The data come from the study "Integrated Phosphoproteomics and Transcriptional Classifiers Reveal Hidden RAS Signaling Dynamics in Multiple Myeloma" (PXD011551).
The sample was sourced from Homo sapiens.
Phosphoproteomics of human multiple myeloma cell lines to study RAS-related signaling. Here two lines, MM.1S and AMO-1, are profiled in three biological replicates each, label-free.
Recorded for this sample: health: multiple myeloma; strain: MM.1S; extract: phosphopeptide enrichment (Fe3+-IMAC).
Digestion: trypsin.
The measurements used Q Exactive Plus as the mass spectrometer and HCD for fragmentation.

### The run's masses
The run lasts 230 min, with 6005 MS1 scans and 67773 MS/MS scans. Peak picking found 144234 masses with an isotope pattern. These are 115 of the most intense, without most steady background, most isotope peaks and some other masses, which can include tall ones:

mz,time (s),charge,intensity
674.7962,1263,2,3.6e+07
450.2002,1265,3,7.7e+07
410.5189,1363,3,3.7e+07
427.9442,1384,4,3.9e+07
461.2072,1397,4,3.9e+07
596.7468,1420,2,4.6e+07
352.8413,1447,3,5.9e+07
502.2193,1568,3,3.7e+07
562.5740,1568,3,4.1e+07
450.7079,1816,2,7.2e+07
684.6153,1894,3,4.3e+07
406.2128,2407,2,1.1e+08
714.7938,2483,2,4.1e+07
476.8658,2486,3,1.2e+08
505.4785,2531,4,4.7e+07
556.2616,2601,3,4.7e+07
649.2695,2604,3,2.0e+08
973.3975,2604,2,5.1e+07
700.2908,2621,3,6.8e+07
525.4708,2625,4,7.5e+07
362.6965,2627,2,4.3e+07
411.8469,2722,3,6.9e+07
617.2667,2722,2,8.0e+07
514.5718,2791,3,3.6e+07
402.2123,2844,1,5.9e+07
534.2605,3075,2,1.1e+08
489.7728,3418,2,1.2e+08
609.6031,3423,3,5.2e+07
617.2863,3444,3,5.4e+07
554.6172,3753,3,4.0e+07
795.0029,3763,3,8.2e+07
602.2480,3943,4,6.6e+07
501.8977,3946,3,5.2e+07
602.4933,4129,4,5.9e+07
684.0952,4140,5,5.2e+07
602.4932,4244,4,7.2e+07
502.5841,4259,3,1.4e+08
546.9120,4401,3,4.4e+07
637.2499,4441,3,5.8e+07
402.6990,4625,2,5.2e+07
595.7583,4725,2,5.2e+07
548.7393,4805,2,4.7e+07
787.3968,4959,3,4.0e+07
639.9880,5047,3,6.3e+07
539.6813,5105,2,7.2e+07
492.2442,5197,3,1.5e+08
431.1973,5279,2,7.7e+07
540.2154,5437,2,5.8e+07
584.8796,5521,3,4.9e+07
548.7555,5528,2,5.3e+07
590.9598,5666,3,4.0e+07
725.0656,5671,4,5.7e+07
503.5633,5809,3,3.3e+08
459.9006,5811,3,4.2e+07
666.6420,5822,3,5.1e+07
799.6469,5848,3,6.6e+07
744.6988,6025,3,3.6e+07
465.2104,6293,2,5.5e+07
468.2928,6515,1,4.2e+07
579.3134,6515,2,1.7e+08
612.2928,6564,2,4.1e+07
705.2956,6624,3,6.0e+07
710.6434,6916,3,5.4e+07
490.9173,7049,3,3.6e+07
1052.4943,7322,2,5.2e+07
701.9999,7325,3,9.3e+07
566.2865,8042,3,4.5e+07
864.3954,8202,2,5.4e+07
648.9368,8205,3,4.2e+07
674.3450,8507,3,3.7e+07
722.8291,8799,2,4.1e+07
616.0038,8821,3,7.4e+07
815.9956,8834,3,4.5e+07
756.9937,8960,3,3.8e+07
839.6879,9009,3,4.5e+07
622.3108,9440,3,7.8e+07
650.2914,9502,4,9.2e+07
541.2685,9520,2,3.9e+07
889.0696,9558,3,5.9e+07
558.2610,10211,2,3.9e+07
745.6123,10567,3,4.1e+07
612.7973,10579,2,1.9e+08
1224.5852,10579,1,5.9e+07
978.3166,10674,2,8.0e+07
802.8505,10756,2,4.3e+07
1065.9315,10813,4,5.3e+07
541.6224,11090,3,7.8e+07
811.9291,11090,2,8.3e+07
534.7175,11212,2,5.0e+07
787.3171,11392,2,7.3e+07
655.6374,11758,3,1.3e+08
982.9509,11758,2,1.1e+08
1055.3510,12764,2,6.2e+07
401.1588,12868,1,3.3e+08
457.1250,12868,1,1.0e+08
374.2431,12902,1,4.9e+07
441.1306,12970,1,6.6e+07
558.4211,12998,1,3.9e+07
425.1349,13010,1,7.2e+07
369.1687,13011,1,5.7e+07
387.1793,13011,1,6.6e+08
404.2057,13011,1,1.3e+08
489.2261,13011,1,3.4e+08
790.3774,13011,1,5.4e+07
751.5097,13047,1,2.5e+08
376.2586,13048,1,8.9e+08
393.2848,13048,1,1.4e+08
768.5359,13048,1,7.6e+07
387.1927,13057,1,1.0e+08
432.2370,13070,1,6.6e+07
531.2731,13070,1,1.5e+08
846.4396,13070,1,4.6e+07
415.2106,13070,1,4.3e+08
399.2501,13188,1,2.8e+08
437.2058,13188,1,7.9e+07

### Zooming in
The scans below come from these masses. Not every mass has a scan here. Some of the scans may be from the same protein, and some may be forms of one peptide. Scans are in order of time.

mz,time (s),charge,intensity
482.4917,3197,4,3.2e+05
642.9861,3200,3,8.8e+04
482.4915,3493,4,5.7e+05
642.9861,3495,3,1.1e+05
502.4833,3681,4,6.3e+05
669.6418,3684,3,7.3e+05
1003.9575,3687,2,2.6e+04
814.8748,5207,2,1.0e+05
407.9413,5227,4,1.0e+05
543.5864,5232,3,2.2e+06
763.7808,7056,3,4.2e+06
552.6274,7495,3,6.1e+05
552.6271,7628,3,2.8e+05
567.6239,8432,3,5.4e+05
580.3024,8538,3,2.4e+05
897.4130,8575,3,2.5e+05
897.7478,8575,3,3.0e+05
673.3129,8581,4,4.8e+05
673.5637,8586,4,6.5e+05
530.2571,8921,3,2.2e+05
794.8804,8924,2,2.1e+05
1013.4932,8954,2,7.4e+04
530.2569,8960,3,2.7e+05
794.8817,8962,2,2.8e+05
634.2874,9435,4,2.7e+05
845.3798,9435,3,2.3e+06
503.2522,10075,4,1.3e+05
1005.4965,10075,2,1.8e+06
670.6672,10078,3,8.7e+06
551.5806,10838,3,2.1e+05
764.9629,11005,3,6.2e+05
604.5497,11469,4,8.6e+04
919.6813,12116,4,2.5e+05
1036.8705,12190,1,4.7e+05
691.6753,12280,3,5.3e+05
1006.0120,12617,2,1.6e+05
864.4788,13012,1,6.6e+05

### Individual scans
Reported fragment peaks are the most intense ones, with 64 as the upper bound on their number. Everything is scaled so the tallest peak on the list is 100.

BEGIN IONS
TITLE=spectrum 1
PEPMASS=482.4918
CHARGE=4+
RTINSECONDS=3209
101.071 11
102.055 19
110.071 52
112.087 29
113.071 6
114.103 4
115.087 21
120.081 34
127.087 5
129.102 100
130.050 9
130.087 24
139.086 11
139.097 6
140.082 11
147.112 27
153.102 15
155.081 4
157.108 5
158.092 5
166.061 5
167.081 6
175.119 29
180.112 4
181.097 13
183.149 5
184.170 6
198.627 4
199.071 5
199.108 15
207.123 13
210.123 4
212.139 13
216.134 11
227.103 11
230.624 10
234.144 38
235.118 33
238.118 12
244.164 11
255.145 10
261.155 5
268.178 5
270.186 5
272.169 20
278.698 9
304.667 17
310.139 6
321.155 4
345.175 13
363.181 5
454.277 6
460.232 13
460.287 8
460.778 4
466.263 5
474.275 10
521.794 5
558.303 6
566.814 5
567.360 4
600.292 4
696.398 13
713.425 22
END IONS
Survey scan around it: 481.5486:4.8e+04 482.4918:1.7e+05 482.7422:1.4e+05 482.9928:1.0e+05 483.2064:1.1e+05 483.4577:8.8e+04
Assignments:
* 147.112 = y1
* 234.144 = y2
* 363.181 = y3
* 460.232 = y4
* 230.624 = y4²⁺
* 600.292 = y16³⁺
* 713.425 = b6
* 474.275 = b8²⁺
* 566.814 = b10²⁺
* 129.102 = y1-H2O
* 130.087 = y1-NH3
* 216.134 = y2-H2O
* 345.175 = y3-H2O
* 268.178 = b2-NH3
* 454.277 = b4-NH3
* 567.360 = b5-NH3
* 696.398 = b6-NH3
* 558.303 = b10-NH3²⁺
* 101.071 = immonium Q
* 102.055 = immonium E
* 110.071 = immonium H
* 112.087 = immonium R-NH3
Peptide candidates:
1. KRVSLEPHQGPGT[Phospho]PESK - 99%

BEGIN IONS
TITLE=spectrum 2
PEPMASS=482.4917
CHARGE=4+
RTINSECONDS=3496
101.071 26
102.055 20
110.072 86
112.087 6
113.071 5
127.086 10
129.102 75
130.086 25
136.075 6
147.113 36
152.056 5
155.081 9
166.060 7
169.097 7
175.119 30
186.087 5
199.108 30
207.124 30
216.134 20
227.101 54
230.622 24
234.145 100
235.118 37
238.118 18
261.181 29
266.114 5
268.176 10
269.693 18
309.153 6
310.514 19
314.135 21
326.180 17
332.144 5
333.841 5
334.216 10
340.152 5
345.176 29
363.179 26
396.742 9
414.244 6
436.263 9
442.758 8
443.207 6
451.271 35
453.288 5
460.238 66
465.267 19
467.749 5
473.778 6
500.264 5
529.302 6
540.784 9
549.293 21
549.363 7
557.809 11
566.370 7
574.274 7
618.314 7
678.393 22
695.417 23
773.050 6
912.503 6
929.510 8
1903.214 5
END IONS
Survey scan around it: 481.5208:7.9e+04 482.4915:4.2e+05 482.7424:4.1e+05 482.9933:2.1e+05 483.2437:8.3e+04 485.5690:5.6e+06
The same precursor as scan 1, but 5 min later. A modification may sit on another residue here, which would move the fragments between the two sites. Shared peaks include that scan's y1, y2, y4 and y4²⁺.
Assignments:
* 147.113 = y1
* 234.145 = y2
* 460.238 = y4
* 230.622 = y4²⁺
* 618.314 = y6
* 129.102 = y1-H2O
* 130.086 = y1-NH3
* 216.134 = y2-H2O
* 345.176 = y3-H2O
* 443.207 = y4-NH3
* 268.176 = b2-NH3
* 453.288 = b4-H3PO4
* 566.370 = b5-H3PO4
* 695.417 = b6-H3PO4
* 396.742 = b7-H3PO4²⁺
* 465.267 = b8-H3PO4²⁺
* 529.302 = b9-H3PO4²⁺
* 557.809 = b10-H3PO4²⁺
* 127.086 = internal GP-CO
* 155.081 = internal GP
* 186.087 = internal QG
* 199.108 = internal TP
* 207.124 = internal PH-CO
* 227.101 = internal EP
* 235.118 = internal PH
* 314.135 = internal PES
* 363.179 = internal PHQ
* 574.274 = internal PHQGPG
* 101.071 = immonium Q
* 102.055 = immonium E
* 110.072 = immonium H
* 112.087 = immonium R-NH3
Peptide candidates:
1. KRVS[Phospho]LEPHQGPGTPESK - 99%

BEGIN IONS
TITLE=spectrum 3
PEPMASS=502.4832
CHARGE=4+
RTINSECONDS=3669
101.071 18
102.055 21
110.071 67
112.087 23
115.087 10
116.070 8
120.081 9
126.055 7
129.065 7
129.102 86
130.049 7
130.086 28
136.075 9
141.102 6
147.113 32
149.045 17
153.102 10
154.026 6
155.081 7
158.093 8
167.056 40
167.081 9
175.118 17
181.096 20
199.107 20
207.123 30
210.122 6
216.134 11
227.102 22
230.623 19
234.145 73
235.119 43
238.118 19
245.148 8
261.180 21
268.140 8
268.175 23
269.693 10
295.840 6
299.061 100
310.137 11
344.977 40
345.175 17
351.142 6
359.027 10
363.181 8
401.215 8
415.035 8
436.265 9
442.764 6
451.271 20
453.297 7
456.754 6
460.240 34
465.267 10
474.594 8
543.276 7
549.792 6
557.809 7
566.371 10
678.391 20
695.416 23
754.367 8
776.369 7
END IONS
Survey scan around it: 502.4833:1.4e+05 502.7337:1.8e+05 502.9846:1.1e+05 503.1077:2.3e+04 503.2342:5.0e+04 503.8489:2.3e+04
Against scan 1, the neutral mass is about 79.97 Da heavier. Recurring here: that scan's y1, y2, y4 and y4²⁺.
Assignments:
* 147.113 = y1
* 234.145 = y2
* 460.240 = y4
* 230.623 = y4²⁺
* 129.102 = y1-H2O
* 130.086 = y1-NH3
* 216.134 = y2-H2O
* 345.175 = y3-H2O
* 543.276 = y5-H3PO4
* 754.367 = y8-H3PO4
* 268.175 = b2-NH3
* 453.297 = b4-H3PO4
* 566.371 = b5-H3PO4
* 695.416 = b6-H3PO4
* 776.369 = b6-NH3
* 465.267 = b8-H3PO4²⁺
* 557.809 = b10-H3PO4²⁺
* 101.071 = immonium Q
* 102.055 = immonium E
* 110.071 = immonium H
* 112.087 = immonium R-NH3
Peptide candidates:
1. KRVS[Phospho]LEPHQGPGT[Phospho]PESK - 99%

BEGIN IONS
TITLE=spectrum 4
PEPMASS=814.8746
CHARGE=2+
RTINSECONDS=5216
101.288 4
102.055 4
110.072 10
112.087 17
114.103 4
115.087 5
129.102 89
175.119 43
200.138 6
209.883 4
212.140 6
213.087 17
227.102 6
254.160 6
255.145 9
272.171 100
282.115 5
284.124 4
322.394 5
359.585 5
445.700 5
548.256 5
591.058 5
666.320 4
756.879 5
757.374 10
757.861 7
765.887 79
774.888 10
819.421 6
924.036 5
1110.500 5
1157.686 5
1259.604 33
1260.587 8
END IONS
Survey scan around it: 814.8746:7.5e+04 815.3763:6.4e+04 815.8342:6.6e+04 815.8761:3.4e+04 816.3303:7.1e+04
Assignments:
* 175.119 = y1
* 272.171 = y2
* 200.138 = b2
* 548.256 = b5
* 254.160 = y2-H2O
* 255.145 = y2-NH3
* 666.320 = y11-H3PO4²⁺
* 1259.604 = b11-H3PO4
* 765.887 = prec-H3PO4²⁺
* 112.087 = immonium R-NH3
Peptide candidates:
1. KATSC[Carbamidomethyl]FPRPMT[Phospho]PR - 85%

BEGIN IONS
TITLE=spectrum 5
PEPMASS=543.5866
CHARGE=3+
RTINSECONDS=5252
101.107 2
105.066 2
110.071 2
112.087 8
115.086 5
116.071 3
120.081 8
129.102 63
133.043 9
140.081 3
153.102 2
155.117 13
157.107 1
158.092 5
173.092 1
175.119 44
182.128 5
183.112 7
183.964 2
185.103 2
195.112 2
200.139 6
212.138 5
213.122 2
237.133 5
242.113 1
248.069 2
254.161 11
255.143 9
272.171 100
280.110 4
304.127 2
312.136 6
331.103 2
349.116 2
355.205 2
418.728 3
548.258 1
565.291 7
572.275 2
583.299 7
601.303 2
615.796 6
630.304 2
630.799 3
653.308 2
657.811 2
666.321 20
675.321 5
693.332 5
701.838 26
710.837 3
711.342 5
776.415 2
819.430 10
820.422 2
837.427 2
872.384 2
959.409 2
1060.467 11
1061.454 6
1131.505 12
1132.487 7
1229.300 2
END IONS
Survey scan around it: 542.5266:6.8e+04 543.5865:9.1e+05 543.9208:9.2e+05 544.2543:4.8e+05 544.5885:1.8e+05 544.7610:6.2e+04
The same neutral mass as scan 4, in a different charge state. The peaks in common include that scan's b2, b5, y1 and y2.
Assignments:
* 175.119 = y1
* 272.171 = y2
* 200.139 = b2
* 548.258 = b5
* 157.107 = y1-H2O
* 158.092 = y1-NH3
* 254.161 = y2-H2O
* 255.143 = y2-NH3
* 355.205 = y3-H3PO4
* 583.299 = y5-H3PO4
* 418.728 = y7-H3PO4²⁺
* 572.275 = y9-H3PO4²⁺
* 615.796 = y10-H3PO4²⁺
* 666.321 = y11-H3PO4²⁺
* 701.838 = y12-H3PO4²⁺
* 182.128 = b2-H2O
* 183.112 = b2-NH3
* 630.304 = b11-H3PO4²⁺
* 101.107 = a1
* 173.092 = internal AT
* 248.069 = internal SC[Carbamidomethyl]
* 349.116 = internal TSC[Carbamidomethyl]
* 112.087 = immonium R-NH3
* 120.081 = immonium F
* 133.043 = immonium C(cam)
Peptide candidates:
1. KATSC[Carbamidomethyl]FPRPMT[Phospho]PR - 99%

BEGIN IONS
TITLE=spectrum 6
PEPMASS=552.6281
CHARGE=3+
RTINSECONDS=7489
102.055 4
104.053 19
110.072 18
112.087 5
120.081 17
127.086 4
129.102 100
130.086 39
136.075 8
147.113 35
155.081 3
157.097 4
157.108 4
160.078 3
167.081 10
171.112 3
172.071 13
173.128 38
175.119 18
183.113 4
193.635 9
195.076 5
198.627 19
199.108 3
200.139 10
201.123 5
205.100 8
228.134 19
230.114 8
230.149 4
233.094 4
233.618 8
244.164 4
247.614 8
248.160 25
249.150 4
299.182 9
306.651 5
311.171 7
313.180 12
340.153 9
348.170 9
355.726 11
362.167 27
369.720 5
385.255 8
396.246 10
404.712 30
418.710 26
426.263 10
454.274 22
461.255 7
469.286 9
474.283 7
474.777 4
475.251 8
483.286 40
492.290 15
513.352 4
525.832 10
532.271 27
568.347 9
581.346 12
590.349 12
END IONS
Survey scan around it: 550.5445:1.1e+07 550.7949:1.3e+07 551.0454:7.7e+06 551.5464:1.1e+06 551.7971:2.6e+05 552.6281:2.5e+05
Assignments:
* 147.113 = y1
* 248.160 = y2
* 157.108 = b2²⁺
* 247.614 = b3²⁺
* 362.167 = b5²⁺
* 418.710 = b6²⁺
* 475.251 = b7²⁺
* 532.271 = b8²⁺
* 129.102 = y1-H2O
* 130.086 = y1-NH3
* 230.149 = y2-H2O
* 396.246 = b3-H3PO4
* 198.627 = b3-H3PO4²⁺
* 249.150 = b4-H3PO4²⁺
* 313.180 = b5-H3PO4²⁺
* 369.720 = b6-H3PO4²⁺
* 426.263 = b7-H3PO4²⁺
* 483.286 = b8-H3PO4²⁺
* 590.349 = b10-H3PO4²⁺
* 104.053 = immonium M
* 112.087 = immonium R-NH3
Peptide candidates:
1. RRT[Phospho]TQIINITMTK - 90%
2. RRTT[Phospho]QIINITMTK - 5%

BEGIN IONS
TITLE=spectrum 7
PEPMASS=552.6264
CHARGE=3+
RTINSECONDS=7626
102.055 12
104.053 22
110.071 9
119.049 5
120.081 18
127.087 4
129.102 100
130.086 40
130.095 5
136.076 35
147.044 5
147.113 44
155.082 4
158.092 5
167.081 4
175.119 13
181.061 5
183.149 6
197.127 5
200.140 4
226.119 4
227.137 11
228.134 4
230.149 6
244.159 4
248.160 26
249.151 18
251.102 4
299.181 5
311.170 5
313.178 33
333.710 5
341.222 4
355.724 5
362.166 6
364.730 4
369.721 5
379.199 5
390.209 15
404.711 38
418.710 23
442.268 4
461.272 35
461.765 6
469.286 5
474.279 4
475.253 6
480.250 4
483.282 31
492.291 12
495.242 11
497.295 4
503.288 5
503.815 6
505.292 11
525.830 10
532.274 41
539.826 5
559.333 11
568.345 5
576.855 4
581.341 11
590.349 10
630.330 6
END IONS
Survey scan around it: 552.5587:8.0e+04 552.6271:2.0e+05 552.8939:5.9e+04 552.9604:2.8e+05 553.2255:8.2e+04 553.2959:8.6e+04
Same precursor as scan 6, but 2 min later. A modification may sit on another residue here, which would move the fragments between the two sites. The peaks in common include that scan's b5²⁺, b6²⁺, b7²⁺, b8²⁺, y1 and y2.
Assignments:
* 147.113 = y1
* 248.160 = y2
* 379.199 = y3
* 480.250 = y4
* 362.166 = b5²⁺
* 418.710 = b6²⁺
* 475.253 = b7²⁺
* 532.274 = b8²⁺
* 129.102 = y1-H2O
* 130.086 = y1-NH3
* 230.149 = y2-H2O
* 497.295 = b4-H3PO4
* 249.151 = b4-H3PO4²⁺
* 313.178 = b5-H3PO4²⁺
* 369.721 = b6-H3PO4²⁺
* 483.282 = b8-H3PO4²⁺
* 539.826 = b9-H3PO4²⁺
* 590.349 = b10-H3PO4²⁺
* 630.330 = b10-H2O²⁺
* 200.140 = internal IN-CO
* 228.134 = internal IN
* 442.268 = internal INIT
* 104.053 = immonium M
Peptide candidates:
1. RRTT[Phospho]QIINITMTK - 60%
2. RRT[Phospho]TQIINITMTK - 40%

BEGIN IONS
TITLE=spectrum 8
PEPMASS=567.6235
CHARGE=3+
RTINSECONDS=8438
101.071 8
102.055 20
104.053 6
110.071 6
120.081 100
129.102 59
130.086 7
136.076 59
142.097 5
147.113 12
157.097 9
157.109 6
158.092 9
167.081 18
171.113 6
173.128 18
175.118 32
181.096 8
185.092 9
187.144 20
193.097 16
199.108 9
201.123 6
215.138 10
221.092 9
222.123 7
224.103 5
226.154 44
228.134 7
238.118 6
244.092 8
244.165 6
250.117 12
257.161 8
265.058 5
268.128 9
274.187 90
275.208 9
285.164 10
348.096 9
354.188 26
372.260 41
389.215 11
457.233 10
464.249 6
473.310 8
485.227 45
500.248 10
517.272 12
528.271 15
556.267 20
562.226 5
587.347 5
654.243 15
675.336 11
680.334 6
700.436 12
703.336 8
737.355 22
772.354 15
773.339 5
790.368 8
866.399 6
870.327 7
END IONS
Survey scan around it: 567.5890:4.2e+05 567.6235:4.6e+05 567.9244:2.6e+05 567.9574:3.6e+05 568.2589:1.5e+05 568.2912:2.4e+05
Assignments:
* 147.113 = y1
* 275.208 = y2
* 372.260 = y3
* 473.310 = y4
* 587.347 = y5
* 700.436 = y6
* 285.164 = b2
* 654.243 = b5
* 129.102 = y1-H2O
* 130.086 = y1-NH3
* 354.188 = b3-H3PO4
* 485.227 = b4-H3PO4
* 556.267 = b5-H3PO4
* 703.336 = b6-H3PO4
* 790.368 = b7-H3PO4
* 870.327 = b7-H2O
* 101.071 = immonium Q
* 104.053 = immonium M
* 120.081 = immonium F
Peptide candidates:
1. RQS[Phospho]MAFSILNTPKK - 99%

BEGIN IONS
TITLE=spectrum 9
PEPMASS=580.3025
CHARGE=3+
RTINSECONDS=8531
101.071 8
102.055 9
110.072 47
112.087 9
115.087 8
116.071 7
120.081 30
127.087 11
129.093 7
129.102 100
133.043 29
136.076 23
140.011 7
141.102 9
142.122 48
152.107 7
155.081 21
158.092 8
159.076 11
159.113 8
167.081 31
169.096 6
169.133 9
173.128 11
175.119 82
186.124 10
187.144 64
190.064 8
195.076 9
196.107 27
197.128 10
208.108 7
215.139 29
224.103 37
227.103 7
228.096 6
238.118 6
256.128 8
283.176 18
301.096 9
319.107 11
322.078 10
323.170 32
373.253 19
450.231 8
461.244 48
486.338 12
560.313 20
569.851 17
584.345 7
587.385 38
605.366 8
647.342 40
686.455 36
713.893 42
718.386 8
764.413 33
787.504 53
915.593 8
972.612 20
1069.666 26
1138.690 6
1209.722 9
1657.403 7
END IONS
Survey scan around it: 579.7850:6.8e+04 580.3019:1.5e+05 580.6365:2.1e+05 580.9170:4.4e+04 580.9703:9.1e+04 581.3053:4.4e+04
Assignments:
* 175.119 = y1
* 373.253 = y3
* 486.338 = y4
* 587.385 = y5
* 686.455 = y6
* 787.504 = y7
* 915.593 = y8
* 972.612 = y9
* 1069.666 = y10
* 215.139 = b2
* 158.092 = y1-NH3
* 1138.690 = y11-H3PO4
* 569.851 = y11-H3PO4²⁺
* 1209.722 = y12-H3PO4
* 605.366 = y12-H3PO4²⁺
* 713.893 = y14-H3PO4²⁺
* 764.413 = y15-H3PO4²⁺
* 197.128 = b2-H2O
* 187.144 = a2
* 283.176 = internal PGK
* 301.096 = internal TGC[Carbamidomethyl]-H2O
* 319.107 = internal TGC[Carbamidomethyl]
* 322.078 = internal S[Phospho]PG
* 112.087 = immonium R-NH3
* 133.043 = immonium C(cam)
Peptide candidates:
1. ITGC[Carbamidomethyl]AS[Phospho]PGKTVTIVVR - 99%

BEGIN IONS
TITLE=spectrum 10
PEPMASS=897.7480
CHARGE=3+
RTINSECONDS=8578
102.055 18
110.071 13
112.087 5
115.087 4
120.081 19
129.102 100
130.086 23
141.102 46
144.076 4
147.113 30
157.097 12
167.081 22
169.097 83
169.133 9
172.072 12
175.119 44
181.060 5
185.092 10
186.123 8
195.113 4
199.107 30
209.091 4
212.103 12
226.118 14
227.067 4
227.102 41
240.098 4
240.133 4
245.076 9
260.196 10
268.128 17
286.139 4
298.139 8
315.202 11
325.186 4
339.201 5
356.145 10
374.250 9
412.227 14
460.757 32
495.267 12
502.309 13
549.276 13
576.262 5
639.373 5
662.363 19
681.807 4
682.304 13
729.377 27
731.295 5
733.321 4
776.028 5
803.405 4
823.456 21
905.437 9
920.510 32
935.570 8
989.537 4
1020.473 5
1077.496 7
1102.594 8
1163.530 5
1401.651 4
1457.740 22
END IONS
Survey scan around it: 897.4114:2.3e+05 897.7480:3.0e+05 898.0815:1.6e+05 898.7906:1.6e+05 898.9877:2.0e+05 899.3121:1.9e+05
Assignments:
* 175.119 = y1
* 374.250 = y3
* 502.309 = y4
* 639.373 = y5
* 823.456 = y7
* 412.227 = y7²⁺
* 920.510 = y8
* 460.757 = y8²⁺
* 1163.530 = y20²⁺
* 169.097 = b2
* 989.537 = y9-H3PO4
* 495.267 = y9-H3PO4²⁺
* 1102.594 = y10-H3PO4
* 1457.740 = y13-H3PO4
* 729.377 = y13-H3PO4²⁺
* 1020.473 = y18-H3PO4²⁺
* 141.102 = a2
* 157.097 = internal PS-CO
* 167.081 = internal PS-H2O
* 185.092 = internal PS
* 195.113 = internal PP
* 199.107 = internal PE-CO
* 209.091 = internal PE-H2O
* 227.102 = internal PE
* 268.128 = internal PST-H2O
* 286.139 = internal PST
* 356.145 = internal PEE
* 102.055 = immonium E
* 110.071 = immonium H
* 112.087 = immonium R-NH3
* 120.081 = immonium F
Peptide candidates:
1. APVPSTC[Carbamidomethyl]SSTFPEELS[Phospho]PPSHQAKR selected as M+1 - 95%

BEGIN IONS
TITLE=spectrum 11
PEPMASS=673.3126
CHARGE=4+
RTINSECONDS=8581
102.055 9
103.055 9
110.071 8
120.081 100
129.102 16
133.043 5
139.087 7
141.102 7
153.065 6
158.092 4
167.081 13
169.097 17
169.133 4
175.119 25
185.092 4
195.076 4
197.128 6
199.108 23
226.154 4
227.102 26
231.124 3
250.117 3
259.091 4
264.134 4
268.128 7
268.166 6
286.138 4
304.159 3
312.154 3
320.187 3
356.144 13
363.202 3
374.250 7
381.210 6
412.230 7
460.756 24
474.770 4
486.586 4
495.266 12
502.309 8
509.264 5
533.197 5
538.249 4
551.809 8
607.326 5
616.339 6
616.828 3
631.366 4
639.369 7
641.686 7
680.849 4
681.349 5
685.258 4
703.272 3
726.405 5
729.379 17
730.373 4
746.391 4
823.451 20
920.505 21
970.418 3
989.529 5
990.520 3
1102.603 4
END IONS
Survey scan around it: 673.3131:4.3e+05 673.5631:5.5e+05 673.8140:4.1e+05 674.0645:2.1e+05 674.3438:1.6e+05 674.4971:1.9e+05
Assignments:
* 175.119 = y1
* 374.250 = y3
* 502.309 = y4
* 639.369 = y5
* 320.187 = y5²⁺
* 726.405 = y6
* 823.451 = y7
* 412.230 = y7²⁺
* 920.505 = y8
* 460.756 = y8²⁺
* 169.097 = b2
* 268.166 = b3
* 158.092 = y1-NH3
* 989.529 = y9-H3PO4
* 495.266 = y9-H3PO4²⁺
* 1102.603 = y10-H3PO4
* 551.809 = y10-H3PO4²⁺
* 680.849 = y12-H3PO4²⁺
* 729.379 = y13-H3PO4²⁺
* 141.102 = a2
* 167.081 = internal PS-H2O
* 169.133 = internal PV-CO
* 185.092 = internal PS
* 197.128 = internal PV
* 199.108 = internal PE-CO
* 227.102 = internal PE
* 259.091 = internal EE
* 268.128 = internal PST-H2O
* 286.138 = internal PST
* 356.144 = internal PEE
* 381.210 = internal PVPS
* 102.055 = immonium E
* 110.071 = immonium H
* 120.081 = immonium F
* 133.043 = immonium C(cam)
* 681.349 = y12-H3PO4²⁺ M+1
Peptide candidates:
1. APVPSTC[Carbamidomethyl]SSTFPEELS[Phospho]PPSHQAKR - 99%

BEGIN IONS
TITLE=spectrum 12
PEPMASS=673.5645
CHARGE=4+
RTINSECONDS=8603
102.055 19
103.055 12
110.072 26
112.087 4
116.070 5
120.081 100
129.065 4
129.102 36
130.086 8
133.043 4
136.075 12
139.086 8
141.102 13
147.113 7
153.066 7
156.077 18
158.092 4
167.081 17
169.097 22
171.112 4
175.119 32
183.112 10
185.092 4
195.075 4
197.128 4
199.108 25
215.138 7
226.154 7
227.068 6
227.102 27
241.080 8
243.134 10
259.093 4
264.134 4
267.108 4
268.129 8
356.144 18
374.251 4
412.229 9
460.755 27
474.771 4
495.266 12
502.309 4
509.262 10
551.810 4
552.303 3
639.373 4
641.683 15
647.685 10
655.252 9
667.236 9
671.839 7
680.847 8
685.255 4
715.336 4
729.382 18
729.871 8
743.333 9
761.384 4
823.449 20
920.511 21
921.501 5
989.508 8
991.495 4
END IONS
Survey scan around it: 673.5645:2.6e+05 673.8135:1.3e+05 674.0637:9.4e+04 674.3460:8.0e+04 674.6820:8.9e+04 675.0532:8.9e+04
Assignments:
* 175.119 = y1
* 374.251 = y3
* 502.309 = y4
* 639.373 = y5
* 823.449 = y7
* 412.229 = y7²⁺
* 920.511 = y8
* 460.755 = y8²⁺
* 169.097 = b2
* 158.092 = y1-NH3
* 495.266 = y9-H3PO4²⁺
* 551.810 = y10-H3PO4²⁺
* 680.847 = y12-H3PO4²⁺
* 729.382 = y13-H3PO4²⁺
* 141.102 = a2
* 167.081 = internal PS-H2O
* 185.092 = internal PS
* 197.128 = internal PV
* 199.108 = internal PE-CO
* 215.138 = internal EL-CO
* 227.102 = internal PE
* 241.080 = internal EE-H2O
* 243.134 = internal EL
* 259.093 = internal EE
* 356.144 = internal PEE
* 102.055 = immonium E
* 110.072 = immonium H
* 112.087 = immonium R-NH3
* 120.081 = immonium F
* 133.043 = immonium C(cam)
Peptide candidates:
1. APVPSTC[Carbamidomethyl]SSTFPEELS[Phospho]PPSHQAKR selected as M+1 - 90%

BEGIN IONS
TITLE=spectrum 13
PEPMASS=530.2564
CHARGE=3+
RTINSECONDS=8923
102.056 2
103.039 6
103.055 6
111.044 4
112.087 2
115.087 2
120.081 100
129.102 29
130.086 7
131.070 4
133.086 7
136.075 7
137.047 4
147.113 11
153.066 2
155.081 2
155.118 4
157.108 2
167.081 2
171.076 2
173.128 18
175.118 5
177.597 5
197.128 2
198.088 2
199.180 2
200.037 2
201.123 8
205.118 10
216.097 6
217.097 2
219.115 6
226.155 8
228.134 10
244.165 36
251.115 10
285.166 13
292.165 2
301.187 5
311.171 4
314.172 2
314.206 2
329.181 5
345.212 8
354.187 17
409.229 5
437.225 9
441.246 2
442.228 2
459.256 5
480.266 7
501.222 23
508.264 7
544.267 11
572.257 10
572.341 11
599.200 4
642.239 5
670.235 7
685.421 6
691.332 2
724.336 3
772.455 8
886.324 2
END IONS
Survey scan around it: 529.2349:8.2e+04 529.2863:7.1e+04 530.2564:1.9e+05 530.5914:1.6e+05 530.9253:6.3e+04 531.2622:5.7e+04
Assignments:
* 147.113 = y1
* 244.165 = y2
* 345.212 = y3
* 459.256 = y4
* 572.341 = y5
* 685.421 = y6
* 772.455 = y7
* 285.166 = b2
* 599.200 = b4
* 670.235 = b5
* 129.102 = y1-H2O
* 130.086 = y1-NH3
* 226.155 = y2-H2O
* 441.246 = y4-H2O
* 442.228 = y4-NH3
* 354.187 = b3-H3PO4
* 177.597 = b3-H3PO4²⁺
* 501.222 = b4-H3PO4
* 251.115 = b4-H3PO4²⁺
* 572.257 = b5-H3PO4
* 886.324 = b7-H2O
* 642.239 = a5
* 173.128 = internal SI-CO
* 198.088 = internal NT-H2O
* 201.123 = internal SI
* 216.097 = internal NT
* 228.134 = internal LN
* 311.171 = internal LNT-H2O
* 314.206 = internal SIL
* 329.181 = internal LNT
* 112.087 = immonium R-NH3
* 120.081 = immonium F
Peptide candidates:
1. RQS[Phospho]M[Oxidation]AFSILNTPK - 99%

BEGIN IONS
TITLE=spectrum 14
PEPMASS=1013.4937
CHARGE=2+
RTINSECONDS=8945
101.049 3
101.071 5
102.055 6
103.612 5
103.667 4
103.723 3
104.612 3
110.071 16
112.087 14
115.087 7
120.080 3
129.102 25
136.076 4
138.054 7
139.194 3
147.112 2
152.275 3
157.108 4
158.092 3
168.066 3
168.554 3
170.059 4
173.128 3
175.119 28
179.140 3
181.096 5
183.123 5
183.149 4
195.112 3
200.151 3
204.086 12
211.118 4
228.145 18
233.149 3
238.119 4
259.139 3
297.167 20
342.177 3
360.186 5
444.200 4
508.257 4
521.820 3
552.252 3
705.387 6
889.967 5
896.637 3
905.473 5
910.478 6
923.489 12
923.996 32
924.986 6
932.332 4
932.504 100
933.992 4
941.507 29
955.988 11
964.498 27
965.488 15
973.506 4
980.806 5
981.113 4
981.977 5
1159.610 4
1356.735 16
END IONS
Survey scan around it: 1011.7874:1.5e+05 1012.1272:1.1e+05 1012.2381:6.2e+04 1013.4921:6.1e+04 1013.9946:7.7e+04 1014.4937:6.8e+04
Assignments:
* 175.119 = y1
* 705.387 = y7
* 905.473 = y9
* 1356.735 = y13
* 228.145 = b2
* 157.108 = y1-H2O
* 158.092 = y1-NH3
* 259.139 = y2-NH3
* 360.186 = y3-NH3
* 211.118 = b2-NH3
* 297.167 = b3-H3PO4
* 444.200 = b4-H3PO4
* 552.252 = b9-H2O²⁺
* 200.151 = a2
* 964.498 = prec-H3PO4²⁺
* 101.071 = immonium Q
* 102.055 = immonium E
* 112.087 = immonium R-NH3
Peptide candidates:
1. RAS[Phospho]M[Oxidation]QPIQIAEGTGITTR - 90%

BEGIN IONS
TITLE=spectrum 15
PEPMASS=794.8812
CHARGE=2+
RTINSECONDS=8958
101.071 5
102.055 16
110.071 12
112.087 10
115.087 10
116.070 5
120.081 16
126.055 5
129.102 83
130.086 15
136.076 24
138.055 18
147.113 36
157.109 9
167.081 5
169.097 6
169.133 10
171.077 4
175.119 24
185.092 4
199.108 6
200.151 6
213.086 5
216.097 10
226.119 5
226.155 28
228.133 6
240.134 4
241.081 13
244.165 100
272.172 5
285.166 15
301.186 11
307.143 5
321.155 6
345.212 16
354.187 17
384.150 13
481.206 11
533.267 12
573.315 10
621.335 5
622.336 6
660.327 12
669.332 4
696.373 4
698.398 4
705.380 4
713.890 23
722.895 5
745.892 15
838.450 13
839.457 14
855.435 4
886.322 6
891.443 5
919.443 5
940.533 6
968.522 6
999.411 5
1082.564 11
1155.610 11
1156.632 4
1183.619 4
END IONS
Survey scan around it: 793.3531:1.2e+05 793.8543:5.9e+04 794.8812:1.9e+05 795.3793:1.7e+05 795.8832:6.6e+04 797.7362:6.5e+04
The same neutral mass as scan 13, at another charge. Recurring here: scan 13's b2, y1, y2 and y3.
Assignments:
* 147.113 = y1
* 244.165 = y2
* 345.212 = y3
* 285.166 = b2
* 129.102 = y1-H2O
* 130.086 = y1-NH3
* 226.155 = y2-H2O
* 354.187 = b3-H3PO4
* 886.322 = b7-H2O
* 919.443 = b8-H3PO4
* 999.411 = b8-H2O
* 745.892 = prec-H3PO4²⁺
* 101.071 = immonium Q
* 112.087 = immonium R-NH3
* 120.081 = immonium F
Peptide candidates:
1. RQS[Phospho]M[Oxidation]AFSILNTPK - 95%

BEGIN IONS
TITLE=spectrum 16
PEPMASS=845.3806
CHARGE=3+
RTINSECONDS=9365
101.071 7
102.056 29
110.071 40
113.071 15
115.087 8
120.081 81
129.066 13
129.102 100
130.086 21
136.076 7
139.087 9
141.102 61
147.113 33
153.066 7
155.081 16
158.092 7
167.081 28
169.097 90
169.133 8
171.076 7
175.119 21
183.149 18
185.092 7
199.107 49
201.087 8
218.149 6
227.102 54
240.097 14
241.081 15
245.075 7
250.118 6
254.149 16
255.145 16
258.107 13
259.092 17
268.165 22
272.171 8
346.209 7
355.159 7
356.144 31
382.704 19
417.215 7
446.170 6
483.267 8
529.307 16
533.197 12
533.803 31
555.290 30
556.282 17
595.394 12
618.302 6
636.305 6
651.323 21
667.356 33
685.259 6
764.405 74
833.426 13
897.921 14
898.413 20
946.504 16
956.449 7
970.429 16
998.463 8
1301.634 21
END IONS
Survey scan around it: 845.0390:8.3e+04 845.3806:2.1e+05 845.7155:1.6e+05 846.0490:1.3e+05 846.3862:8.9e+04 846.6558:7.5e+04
Relative to scan 11, the neutral mass is about 156.10 Da lighter. Recurring here: that scan's b2 and b3. Shifted by that mass: scan 11's y3 to 218.149 (y2 here), y4 to 346.209 (y3 here), y5 to 483.267 (y4 here), y7 to 667.356 (y6 here), y8 to 764.405 (y7 here).
Assignments:
* 147.113 = y1
* 218.149 = y2
* 346.209 = y3
* 483.267 = y4
* 667.356 = y6
* 764.405 = y7
* 382.704 = y7²⁺
* 169.097 = b2
* 268.165 = b3
* 129.102 = y1-H2O
* 130.086 = y1-NH3
* 833.426 = y8-H3PO4
* 417.215 = y8-H3PO4²⁺
* 946.504 = y9-H3PO4
* 651.323 = y12-H3PO4²⁺
* 970.429 = b10-H2O
* 141.102 = a2
* 167.081 = internal PS-H2O
* 185.092 = internal PS
* 199.107 = internal PE-CO
* 227.102 = internal PE
* 241.081 = internal EE-H2O
* 259.092 = internal EE
* 356.144 = internal PEE
* 446.170 = internal PSTC[Carbamidomethyl]
* 618.302 = internal PPSHQA
* 101.071 = immonium Q
* 102.056 = immonium E
* 110.071 = immonium H
* 120.081 = immonium F
Peptide candidates:
1. APVPSTC[Carbamidomethyl]SSTFPEELS[Phospho]PPSHQAK - 99%

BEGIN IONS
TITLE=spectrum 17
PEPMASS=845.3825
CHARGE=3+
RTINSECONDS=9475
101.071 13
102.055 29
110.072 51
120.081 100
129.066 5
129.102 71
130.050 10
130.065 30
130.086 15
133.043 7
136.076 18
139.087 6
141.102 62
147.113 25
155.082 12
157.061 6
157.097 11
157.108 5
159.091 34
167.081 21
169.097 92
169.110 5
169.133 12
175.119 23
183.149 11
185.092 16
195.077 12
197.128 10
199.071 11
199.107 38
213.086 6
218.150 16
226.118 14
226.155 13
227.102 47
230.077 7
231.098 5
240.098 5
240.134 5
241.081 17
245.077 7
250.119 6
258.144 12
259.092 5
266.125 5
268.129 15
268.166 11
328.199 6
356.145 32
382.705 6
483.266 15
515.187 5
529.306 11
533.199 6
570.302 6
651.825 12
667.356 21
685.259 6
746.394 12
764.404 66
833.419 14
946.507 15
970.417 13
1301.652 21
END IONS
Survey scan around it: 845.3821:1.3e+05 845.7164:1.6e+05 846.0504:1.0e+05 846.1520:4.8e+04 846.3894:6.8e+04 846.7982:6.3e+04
The same precursor as scan 16, but 2 min later. Shared peaks include scan 16's b2, b3, y1, y2, y4, y6, y7 and y7²⁺.
Assignments:
* 147.113 = y1
* 218.150 = y2
* 483.266 = y4
* 570.302 = y5
* 667.356 = y6
* 764.404 = y7
* 382.705 = y7²⁺
* 169.097 = b2
* 268.166 = b3
* 129.102 = y1-H2O
* 130.086 = y1-NH3
* 328.199 = y3-H2O
* 746.394 = y7-H2O
* 833.419 = y8-H3PO4
* 946.507 = y9-H3PO4
* 1301.652 = y12-H3PO4
* 141.102 = a2
* 157.097 = internal PS-CO
* 167.081 = internal PS-H2O
* 169.133 = internal PV-CO
* 185.092 = internal PS
* 197.128 = internal PV
* 199.107 = internal PE-CO
* 227.102 = internal PE
* 231.098 = internal EE-CO
* 241.081 = internal EE-H2O
* 259.092 = internal EE
* 266.125 = internal HQ
* 356.145 = internal PEE
* 533.199 = internal PSTC[Carbamidomethyl]S
* 101.071 = immonium Q
* 102.055 = immonium E
* 110.072 = immonium H
* 120.081 = immonium F
* 133.043 = immonium C(cam)
Peptide candidates:
1. APVPSTC[Carbamidomethyl]SSTFPEELS[Phospho]PPSHQAK - 99%

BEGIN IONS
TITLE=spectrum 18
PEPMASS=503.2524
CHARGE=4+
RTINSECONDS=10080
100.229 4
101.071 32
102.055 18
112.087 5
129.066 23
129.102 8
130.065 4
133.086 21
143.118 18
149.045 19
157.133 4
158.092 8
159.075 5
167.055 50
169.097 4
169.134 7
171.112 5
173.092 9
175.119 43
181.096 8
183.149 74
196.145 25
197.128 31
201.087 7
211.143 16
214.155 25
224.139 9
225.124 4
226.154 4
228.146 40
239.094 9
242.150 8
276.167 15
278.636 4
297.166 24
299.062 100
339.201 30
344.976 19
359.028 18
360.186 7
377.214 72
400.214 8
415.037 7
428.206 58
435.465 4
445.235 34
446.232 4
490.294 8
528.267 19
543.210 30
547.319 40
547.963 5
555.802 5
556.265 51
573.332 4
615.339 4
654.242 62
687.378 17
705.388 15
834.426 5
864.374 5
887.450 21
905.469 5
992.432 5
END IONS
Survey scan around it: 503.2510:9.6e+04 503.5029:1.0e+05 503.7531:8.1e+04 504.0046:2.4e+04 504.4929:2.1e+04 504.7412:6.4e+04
Compared with scan 14, the neutral mass is about 15.99 Da lighter. The peaks in common include that scan's b2, y1, y7 and y9.
Assignments:
* 175.119 = y1
* 276.167 = y2
* 377.214 = y3
* 490.294 = y4
* 547.319 = y5
* 705.388 = y7
* 834.426 = y8
* 905.469 = y9
* 228.146 = b2
* 654.242 = b5
* 864.374 = b7
* 992.432 = b8
* 158.092 = y1-NH3
* 360.186 = y3-NH3
* 687.378 = y7-H2O
* 887.450 = y9-H2O
* 297.166 = b3-H3PO4
* 428.206 = b4-H3PO4
* 556.265 = b5-H3PO4
* 278.636 = b5-H3PO4²⁺
* 143.118 = internal GI-CO
* 159.075 = internal GT
* 171.112 = internal GI
* 173.092 = internal AE-CO
* 183.149 = internal PI-CO
* 201.087 = internal AE
* 211.143 = internal PI
* 214.155 = internal IQ-CO
* 242.150 = internal IQ
* 339.201 = internal QPI
* 101.071 = immonium Q
* 102.055 = immonium E
* 112.087 = immonium R-NH3
Peptide candidates:
1. RAS[Phospho]MQPIQIAEGTGITTR - 99%

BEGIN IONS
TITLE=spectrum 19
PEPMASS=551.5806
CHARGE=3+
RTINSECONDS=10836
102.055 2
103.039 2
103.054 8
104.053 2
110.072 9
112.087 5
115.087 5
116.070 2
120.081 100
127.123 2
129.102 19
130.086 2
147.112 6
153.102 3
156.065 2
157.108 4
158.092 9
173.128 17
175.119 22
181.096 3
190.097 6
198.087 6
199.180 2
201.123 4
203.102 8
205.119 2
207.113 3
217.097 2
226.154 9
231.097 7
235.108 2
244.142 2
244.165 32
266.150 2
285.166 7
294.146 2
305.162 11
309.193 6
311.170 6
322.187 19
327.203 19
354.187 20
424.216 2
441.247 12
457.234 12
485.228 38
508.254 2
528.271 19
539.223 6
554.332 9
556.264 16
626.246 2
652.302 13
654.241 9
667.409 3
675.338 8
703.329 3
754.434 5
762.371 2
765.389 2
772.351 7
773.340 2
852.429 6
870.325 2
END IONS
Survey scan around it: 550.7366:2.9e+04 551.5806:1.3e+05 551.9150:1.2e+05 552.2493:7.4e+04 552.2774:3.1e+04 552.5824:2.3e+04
Compared with scan 8, the neutral mass is about 48.13 Da lighter. Shared peaks include scan 8's b2, b5 and y1. Shifted by that mass: that scan's y5 to 539.223 (y4 here), y6 to 652.302 (y5 here).
Assignments:
* 147.112 = y1
* 244.165 = y2
* 539.223 = y4
* 652.302 = y5
* 765.389 = y6
* 852.429 = y7
* 285.166 = b2
* 654.241 = b5
* 129.102 = y1-H2O
* 130.086 = y1-NH3
* 226.154 = y2-H2O
* 327.203 = y3-H3PO4
* 441.247 = y4-H3PO4
* 554.332 = y5-H3PO4
* 667.409 = y6-H3PO4
* 354.187 = b3-H3PO4
* 485.228 = b4-H3PO4
* 556.264 = b5-H3PO4
* 703.329 = b6-H3PO4
* 870.325 = b7-H2O
* 626.246 = a5
* 173.128 = internal SI-CO
* 201.123 = internal SI
* 207.113 = internal FS-CO
* 217.097 = internal FS-H2O
* 235.108 = internal FS
* 104.053 = immonium M
* 112.087 = immonium R-NH3
* 120.081 = immonium F
Peptide candidates:
1. RQS[Phospho]MAFSILNT[Phospho]PK - 99%

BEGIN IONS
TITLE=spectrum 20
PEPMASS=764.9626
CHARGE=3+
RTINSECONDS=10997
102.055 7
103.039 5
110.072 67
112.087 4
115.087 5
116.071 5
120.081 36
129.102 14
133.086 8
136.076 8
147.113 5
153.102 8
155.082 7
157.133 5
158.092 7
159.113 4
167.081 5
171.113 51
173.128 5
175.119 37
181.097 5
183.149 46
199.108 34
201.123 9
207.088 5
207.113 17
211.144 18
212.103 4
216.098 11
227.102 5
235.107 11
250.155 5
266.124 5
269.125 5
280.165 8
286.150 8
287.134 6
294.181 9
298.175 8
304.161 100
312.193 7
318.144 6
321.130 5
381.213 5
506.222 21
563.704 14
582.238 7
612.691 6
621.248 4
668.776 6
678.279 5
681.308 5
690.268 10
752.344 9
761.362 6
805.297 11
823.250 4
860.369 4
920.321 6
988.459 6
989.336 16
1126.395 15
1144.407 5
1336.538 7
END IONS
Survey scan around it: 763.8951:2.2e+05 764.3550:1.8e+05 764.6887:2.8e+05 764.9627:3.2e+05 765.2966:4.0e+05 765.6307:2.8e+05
Assignments:
* 175.119 = y1
* 304.161 = y2
* 506.222 = y4
* 621.248 = y5
* 199.108 = b2
* 312.193 = b3
* 158.092 = y1-NH3
* 286.150 = y2-H2O
* 287.134 = y2-NH3
* 690.268 = y6-H3PO4
* 805.297 = y7-H3PO4
* 920.321 = y8-H3PO4
* 612.691 = y10-H3PO4²⁺
* 181.097 = b2-H2O
* 294.181 = b3-H2O
* 381.213 = b4-H2O
* 171.113 = a2
* 173.128 = internal LS-CO
* 183.149 = internal PL-CO
* 201.123 = internal LS
* 207.113 = internal SF-CO
* 211.144 = internal PL
* 212.103 = internal NP
* 216.098 = internal TN
* 235.107 = internal SF
* 280.165 = internal PLS-H2O
* 298.175 = internal PLS
* 102.055 = immonium E
* 110.072 = immonium H
* 112.087 = immonium R-NH3
* 120.081 = immonium F
Peptide candidates:
1. TPLSFTNPLHS[Phospho]DDS[Phospho]DSDER - 85%
2. TPLSFT[Phospho]NPLHSDDS[Phospho]DSDER - 5%

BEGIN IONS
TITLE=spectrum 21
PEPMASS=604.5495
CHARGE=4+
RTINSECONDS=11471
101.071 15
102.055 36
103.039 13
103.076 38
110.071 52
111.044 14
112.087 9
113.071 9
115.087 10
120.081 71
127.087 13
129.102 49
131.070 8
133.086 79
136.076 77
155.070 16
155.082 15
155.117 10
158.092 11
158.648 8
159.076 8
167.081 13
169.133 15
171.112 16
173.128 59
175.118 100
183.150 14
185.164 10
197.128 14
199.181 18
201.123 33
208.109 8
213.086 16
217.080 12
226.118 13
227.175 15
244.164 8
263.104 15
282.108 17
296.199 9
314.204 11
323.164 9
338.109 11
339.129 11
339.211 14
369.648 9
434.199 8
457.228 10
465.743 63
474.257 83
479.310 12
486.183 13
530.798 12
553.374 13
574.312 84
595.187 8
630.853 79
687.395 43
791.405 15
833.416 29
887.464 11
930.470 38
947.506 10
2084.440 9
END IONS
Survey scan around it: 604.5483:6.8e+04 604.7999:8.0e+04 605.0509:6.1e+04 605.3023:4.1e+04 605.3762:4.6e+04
Assignments:
* 175.118 = y1
* 947.506 = y8
* 474.257 = y8²⁺
* 530.798 = y9²⁺
* 574.312 = y10²⁺
* 630.853 = y11²⁺
* 687.395 = y12²⁺
* 171.112 = b2
* 338.109 = b3
* 158.092 = y1-NH3
* 833.416 = y7-NH3
* 930.470 = y8-NH3
* 465.743 = y8-NH3²⁺
* 127.087 = internal PG-CO
* 155.082 = internal PG
* 159.076 = internal SA
* 173.128 = internal LS-CO
* 199.181 = internal LL-CO
* 201.123 = internal LS
* 213.086 = internal PD
* 227.175 = internal LL
* 314.204 = internal LLS
* 112.087 = immonium R-NH3
* 136.076 = immonium Y
Peptide candidates:
1. LGS[Phospho]PDYGNSALLSLPGYRPTTR - 80%
2. LGSPDY[Phospho]GNSALLSLPGYRPTTR - 5%

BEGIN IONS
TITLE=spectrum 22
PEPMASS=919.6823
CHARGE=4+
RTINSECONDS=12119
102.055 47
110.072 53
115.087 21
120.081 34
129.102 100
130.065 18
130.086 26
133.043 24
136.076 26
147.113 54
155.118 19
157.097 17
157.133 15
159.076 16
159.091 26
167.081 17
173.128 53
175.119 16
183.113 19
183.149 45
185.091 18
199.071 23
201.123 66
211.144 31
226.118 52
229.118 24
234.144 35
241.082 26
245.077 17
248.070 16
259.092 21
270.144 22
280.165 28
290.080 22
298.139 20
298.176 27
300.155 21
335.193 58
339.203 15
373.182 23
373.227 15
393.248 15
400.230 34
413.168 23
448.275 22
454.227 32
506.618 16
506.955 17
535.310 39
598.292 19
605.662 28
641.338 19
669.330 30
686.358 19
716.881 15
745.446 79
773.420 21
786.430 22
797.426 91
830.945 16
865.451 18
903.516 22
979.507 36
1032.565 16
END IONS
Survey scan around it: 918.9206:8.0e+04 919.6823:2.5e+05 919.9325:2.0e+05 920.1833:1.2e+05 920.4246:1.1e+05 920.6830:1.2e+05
Assignments:
* 147.113 = y1
* 234.144 = y2
* 335.193 = y3
* 448.275 = y4
* 535.310 = y5
* 745.446 = y7
* 373.227 = y7²⁺
* 903.516 = y9
* 1032.565 = y10
* 373.182 = b3
* 598.292 = b5
* 669.330 = b6
* 797.426 = b7
* 129.102 = y1-H2O
* 130.086 = y1-NH3
* 716.881 = b13-H3PO4²⁺
* 773.420 = b14-H3PO4²⁺
* 641.338 = a6
* 280.165 = internal PLS-H2O
* 298.176 = internal PLS
* 339.203 = internal PQL
* 454.227 = internal PQLD
* 102.055 = immonium E
* 133.043 = immonium C(cam)
Peptide candidates:
1. SREPQAKPQLDLS[Phospho]IDSLDLS[Phospho]C[Carbamidomethyl]EEGTPLSITSK selected as M+1 - 60%
2. SREPQAKPQLDLS[Phospho]IDS[Phospho]LDLSC[Carbamidomethyl]EEGTPLSITSK selected as M+1 - 30%

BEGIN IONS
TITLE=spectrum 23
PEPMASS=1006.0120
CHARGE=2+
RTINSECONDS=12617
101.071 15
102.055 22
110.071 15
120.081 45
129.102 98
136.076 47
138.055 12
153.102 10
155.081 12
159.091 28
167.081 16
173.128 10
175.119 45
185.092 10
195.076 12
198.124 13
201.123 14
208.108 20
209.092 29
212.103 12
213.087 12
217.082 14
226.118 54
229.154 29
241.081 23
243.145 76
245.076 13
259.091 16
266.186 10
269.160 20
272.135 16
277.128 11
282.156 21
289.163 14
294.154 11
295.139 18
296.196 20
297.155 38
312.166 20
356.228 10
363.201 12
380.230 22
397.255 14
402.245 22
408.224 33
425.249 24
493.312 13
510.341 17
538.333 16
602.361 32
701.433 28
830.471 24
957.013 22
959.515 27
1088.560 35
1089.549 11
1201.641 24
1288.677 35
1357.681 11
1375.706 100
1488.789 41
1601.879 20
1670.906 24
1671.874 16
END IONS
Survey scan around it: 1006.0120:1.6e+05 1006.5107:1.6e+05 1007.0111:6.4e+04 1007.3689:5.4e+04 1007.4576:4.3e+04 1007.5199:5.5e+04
Assignments:
* 175.119 = y1
* 289.163 = y2
* 402.245 = y3
* 602.361 = y5
* 701.433 = y6
* 830.471 = y7
* 959.515 = y8
* 1088.560 = y9
* 1201.641 = y10
* 1288.677 = y11
* 1375.706 = y12
* 1488.789 = y13
* 1601.879 = y14
* 243.145 = b2
* 272.135 = y2-NH3
* 1670.906 = y15-H3PO4
* 226.118 = b2-NH3
* 312.166 = b3-H3PO4
* 425.249 = b4-H3PO4
* 538.333 = b5-H3PO4
* 957.013 = prec-H3PO4²⁺
* 173.128 = internal IS-CO
* 201.123 = internal IS
* 241.081 = internal EE-H2O
* 259.091 = internal EE
* 102.055 = immonium E
Peptide candidates:
1. KNS[Phospho]LISSLEEEVSILNR - 99%

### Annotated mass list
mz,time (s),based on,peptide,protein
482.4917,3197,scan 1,KRVSLEPHQGPGT[Phospho]PESK,NUMA1
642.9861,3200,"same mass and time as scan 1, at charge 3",KRVSLEPHQGPGT[Phospho]PESK,NUMA1
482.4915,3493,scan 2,KRVS[Phospho]LEPHQGPGTPESK,NUMA1
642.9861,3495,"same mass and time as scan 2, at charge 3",KRVS[Phospho]LEPHQGPGTPESK,NUMA1
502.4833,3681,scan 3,KRVS[Phospho]LEPHQGPGT[Phospho]PESK,NUMA1
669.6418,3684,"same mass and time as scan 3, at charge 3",KRVS[Phospho]LEPHQGPGT[Phospho]PESK,NUMA1
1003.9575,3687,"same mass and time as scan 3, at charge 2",KRVS[Phospho]LEPHQGPGT[Phospho]PESK,NUMA1
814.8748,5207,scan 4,KATSC[Carbamidomethyl]FPRPMT[Phospho]PR,NUMA1
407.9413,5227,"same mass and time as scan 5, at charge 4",KATSC[Carbamidomethyl]FPRPMT[Phospho]PR,NUMA1
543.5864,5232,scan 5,KATSC[Carbamidomethyl]FPRPMT[Phospho]PR,NUMA1
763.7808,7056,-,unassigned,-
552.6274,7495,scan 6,RRT[Phospho]TQIINITMTK (site uncertain),NUMA1
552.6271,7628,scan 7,RRTT[Phospho]QIINITMTK (site uncertain),NUMA1
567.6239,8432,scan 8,RQS[Phospho]MAFSILNTPKK,NUMA1
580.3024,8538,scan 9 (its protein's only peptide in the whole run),ITGC[Carbamidomethyl]AS[Phospho]PGKTVTIVVR,CCT4 (rests on one peptide)
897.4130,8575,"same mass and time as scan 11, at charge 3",APVPSTC[Carbamidomethyl]SSTFPEELS[Phospho]PPSHQAKR,NUMA1
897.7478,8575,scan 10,APVPSTC[Carbamidomethyl]SSTFPEELS[Phospho]PPSHQAKR selected as M+1,NUMA1
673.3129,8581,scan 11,APVPSTC[Carbamidomethyl]SSTFPEELS[Phospho]PPSHQAKR,NUMA1
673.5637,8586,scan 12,APVPSTC[Carbamidomethyl]SSTFPEELS[Phospho]PPSHQAKR selected as M+1,NUMA1
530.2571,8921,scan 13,RQS[Phospho]M[Oxidation]AFSILNTPK,NUMA1
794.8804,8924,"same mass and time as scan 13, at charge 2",RQS[Phospho]M[Oxidation]AFSILNTPK,NUMA1
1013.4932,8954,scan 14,RAS[Phospho]M[Oxidation]QPIQIAEGTGITTR,NUMA1
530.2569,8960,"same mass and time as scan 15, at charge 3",RQS[Phospho]M[Oxidation]AFSILNTPK,NUMA1
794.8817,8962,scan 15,RQS[Phospho]M[Oxidation]AFSILNTPK,NUMA1
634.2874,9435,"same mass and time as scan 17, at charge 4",APVPSTC[Carbamidomethyl]SSTFPEELS[Phospho]PPSHQAK,NUMA1
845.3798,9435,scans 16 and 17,APVPSTC[Carbamidomethyl]SSTFPEELS[Phospho]PPSHQAK,NUMA1
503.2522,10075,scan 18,RAS[Phospho]MQPIQIAEGTGITTR,NUMA1
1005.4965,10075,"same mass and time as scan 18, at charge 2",RAS[Phospho]MQPIQIAEGTGITTR,NUMA1
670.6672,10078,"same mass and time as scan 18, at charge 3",RAS[Phospho]MQPIQIAEGTGITTR,NUMA1
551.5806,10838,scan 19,RQS[Phospho]MAFSILNT[Phospho]PK,NUMA1
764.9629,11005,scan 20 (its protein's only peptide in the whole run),TPLSFTNPLHS[Phospho]DDS[Phospho]DSDER (site uncertain),PTPN12 (rests on one peptide)
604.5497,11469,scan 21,LGS[Phospho]PDYGNSALLSLPGYRPTTR (site uncertain),NUMA1
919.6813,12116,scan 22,SREPQAKPQLDLS[Phospho]IDSLDLS[Phospho]C[Carbamidomethyl]EEGTPLSITSK selected as M+1 (site uncertain),NUMA1
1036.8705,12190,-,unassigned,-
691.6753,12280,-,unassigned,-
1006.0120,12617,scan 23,KNS[Phospho]LISSLEEEVSILNR,NUMA1
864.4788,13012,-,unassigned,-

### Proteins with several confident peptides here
- Scans 1, 2, 3, 4, 5, 6, 7, 8, 10, 11, 12, 13, 14, 15, 16, 17, 18, 19, 21, 22 and 23: 11 peptides of Nuclear mitotic apparatus protein 1 (NUMA1, Q14980). These scans cover residues 154-177, 1223-1239, 1709-1740, 1809-1821, 1860-1881, 1967-1984, 1988-2017 and 2045-2058 of its 2115 residues.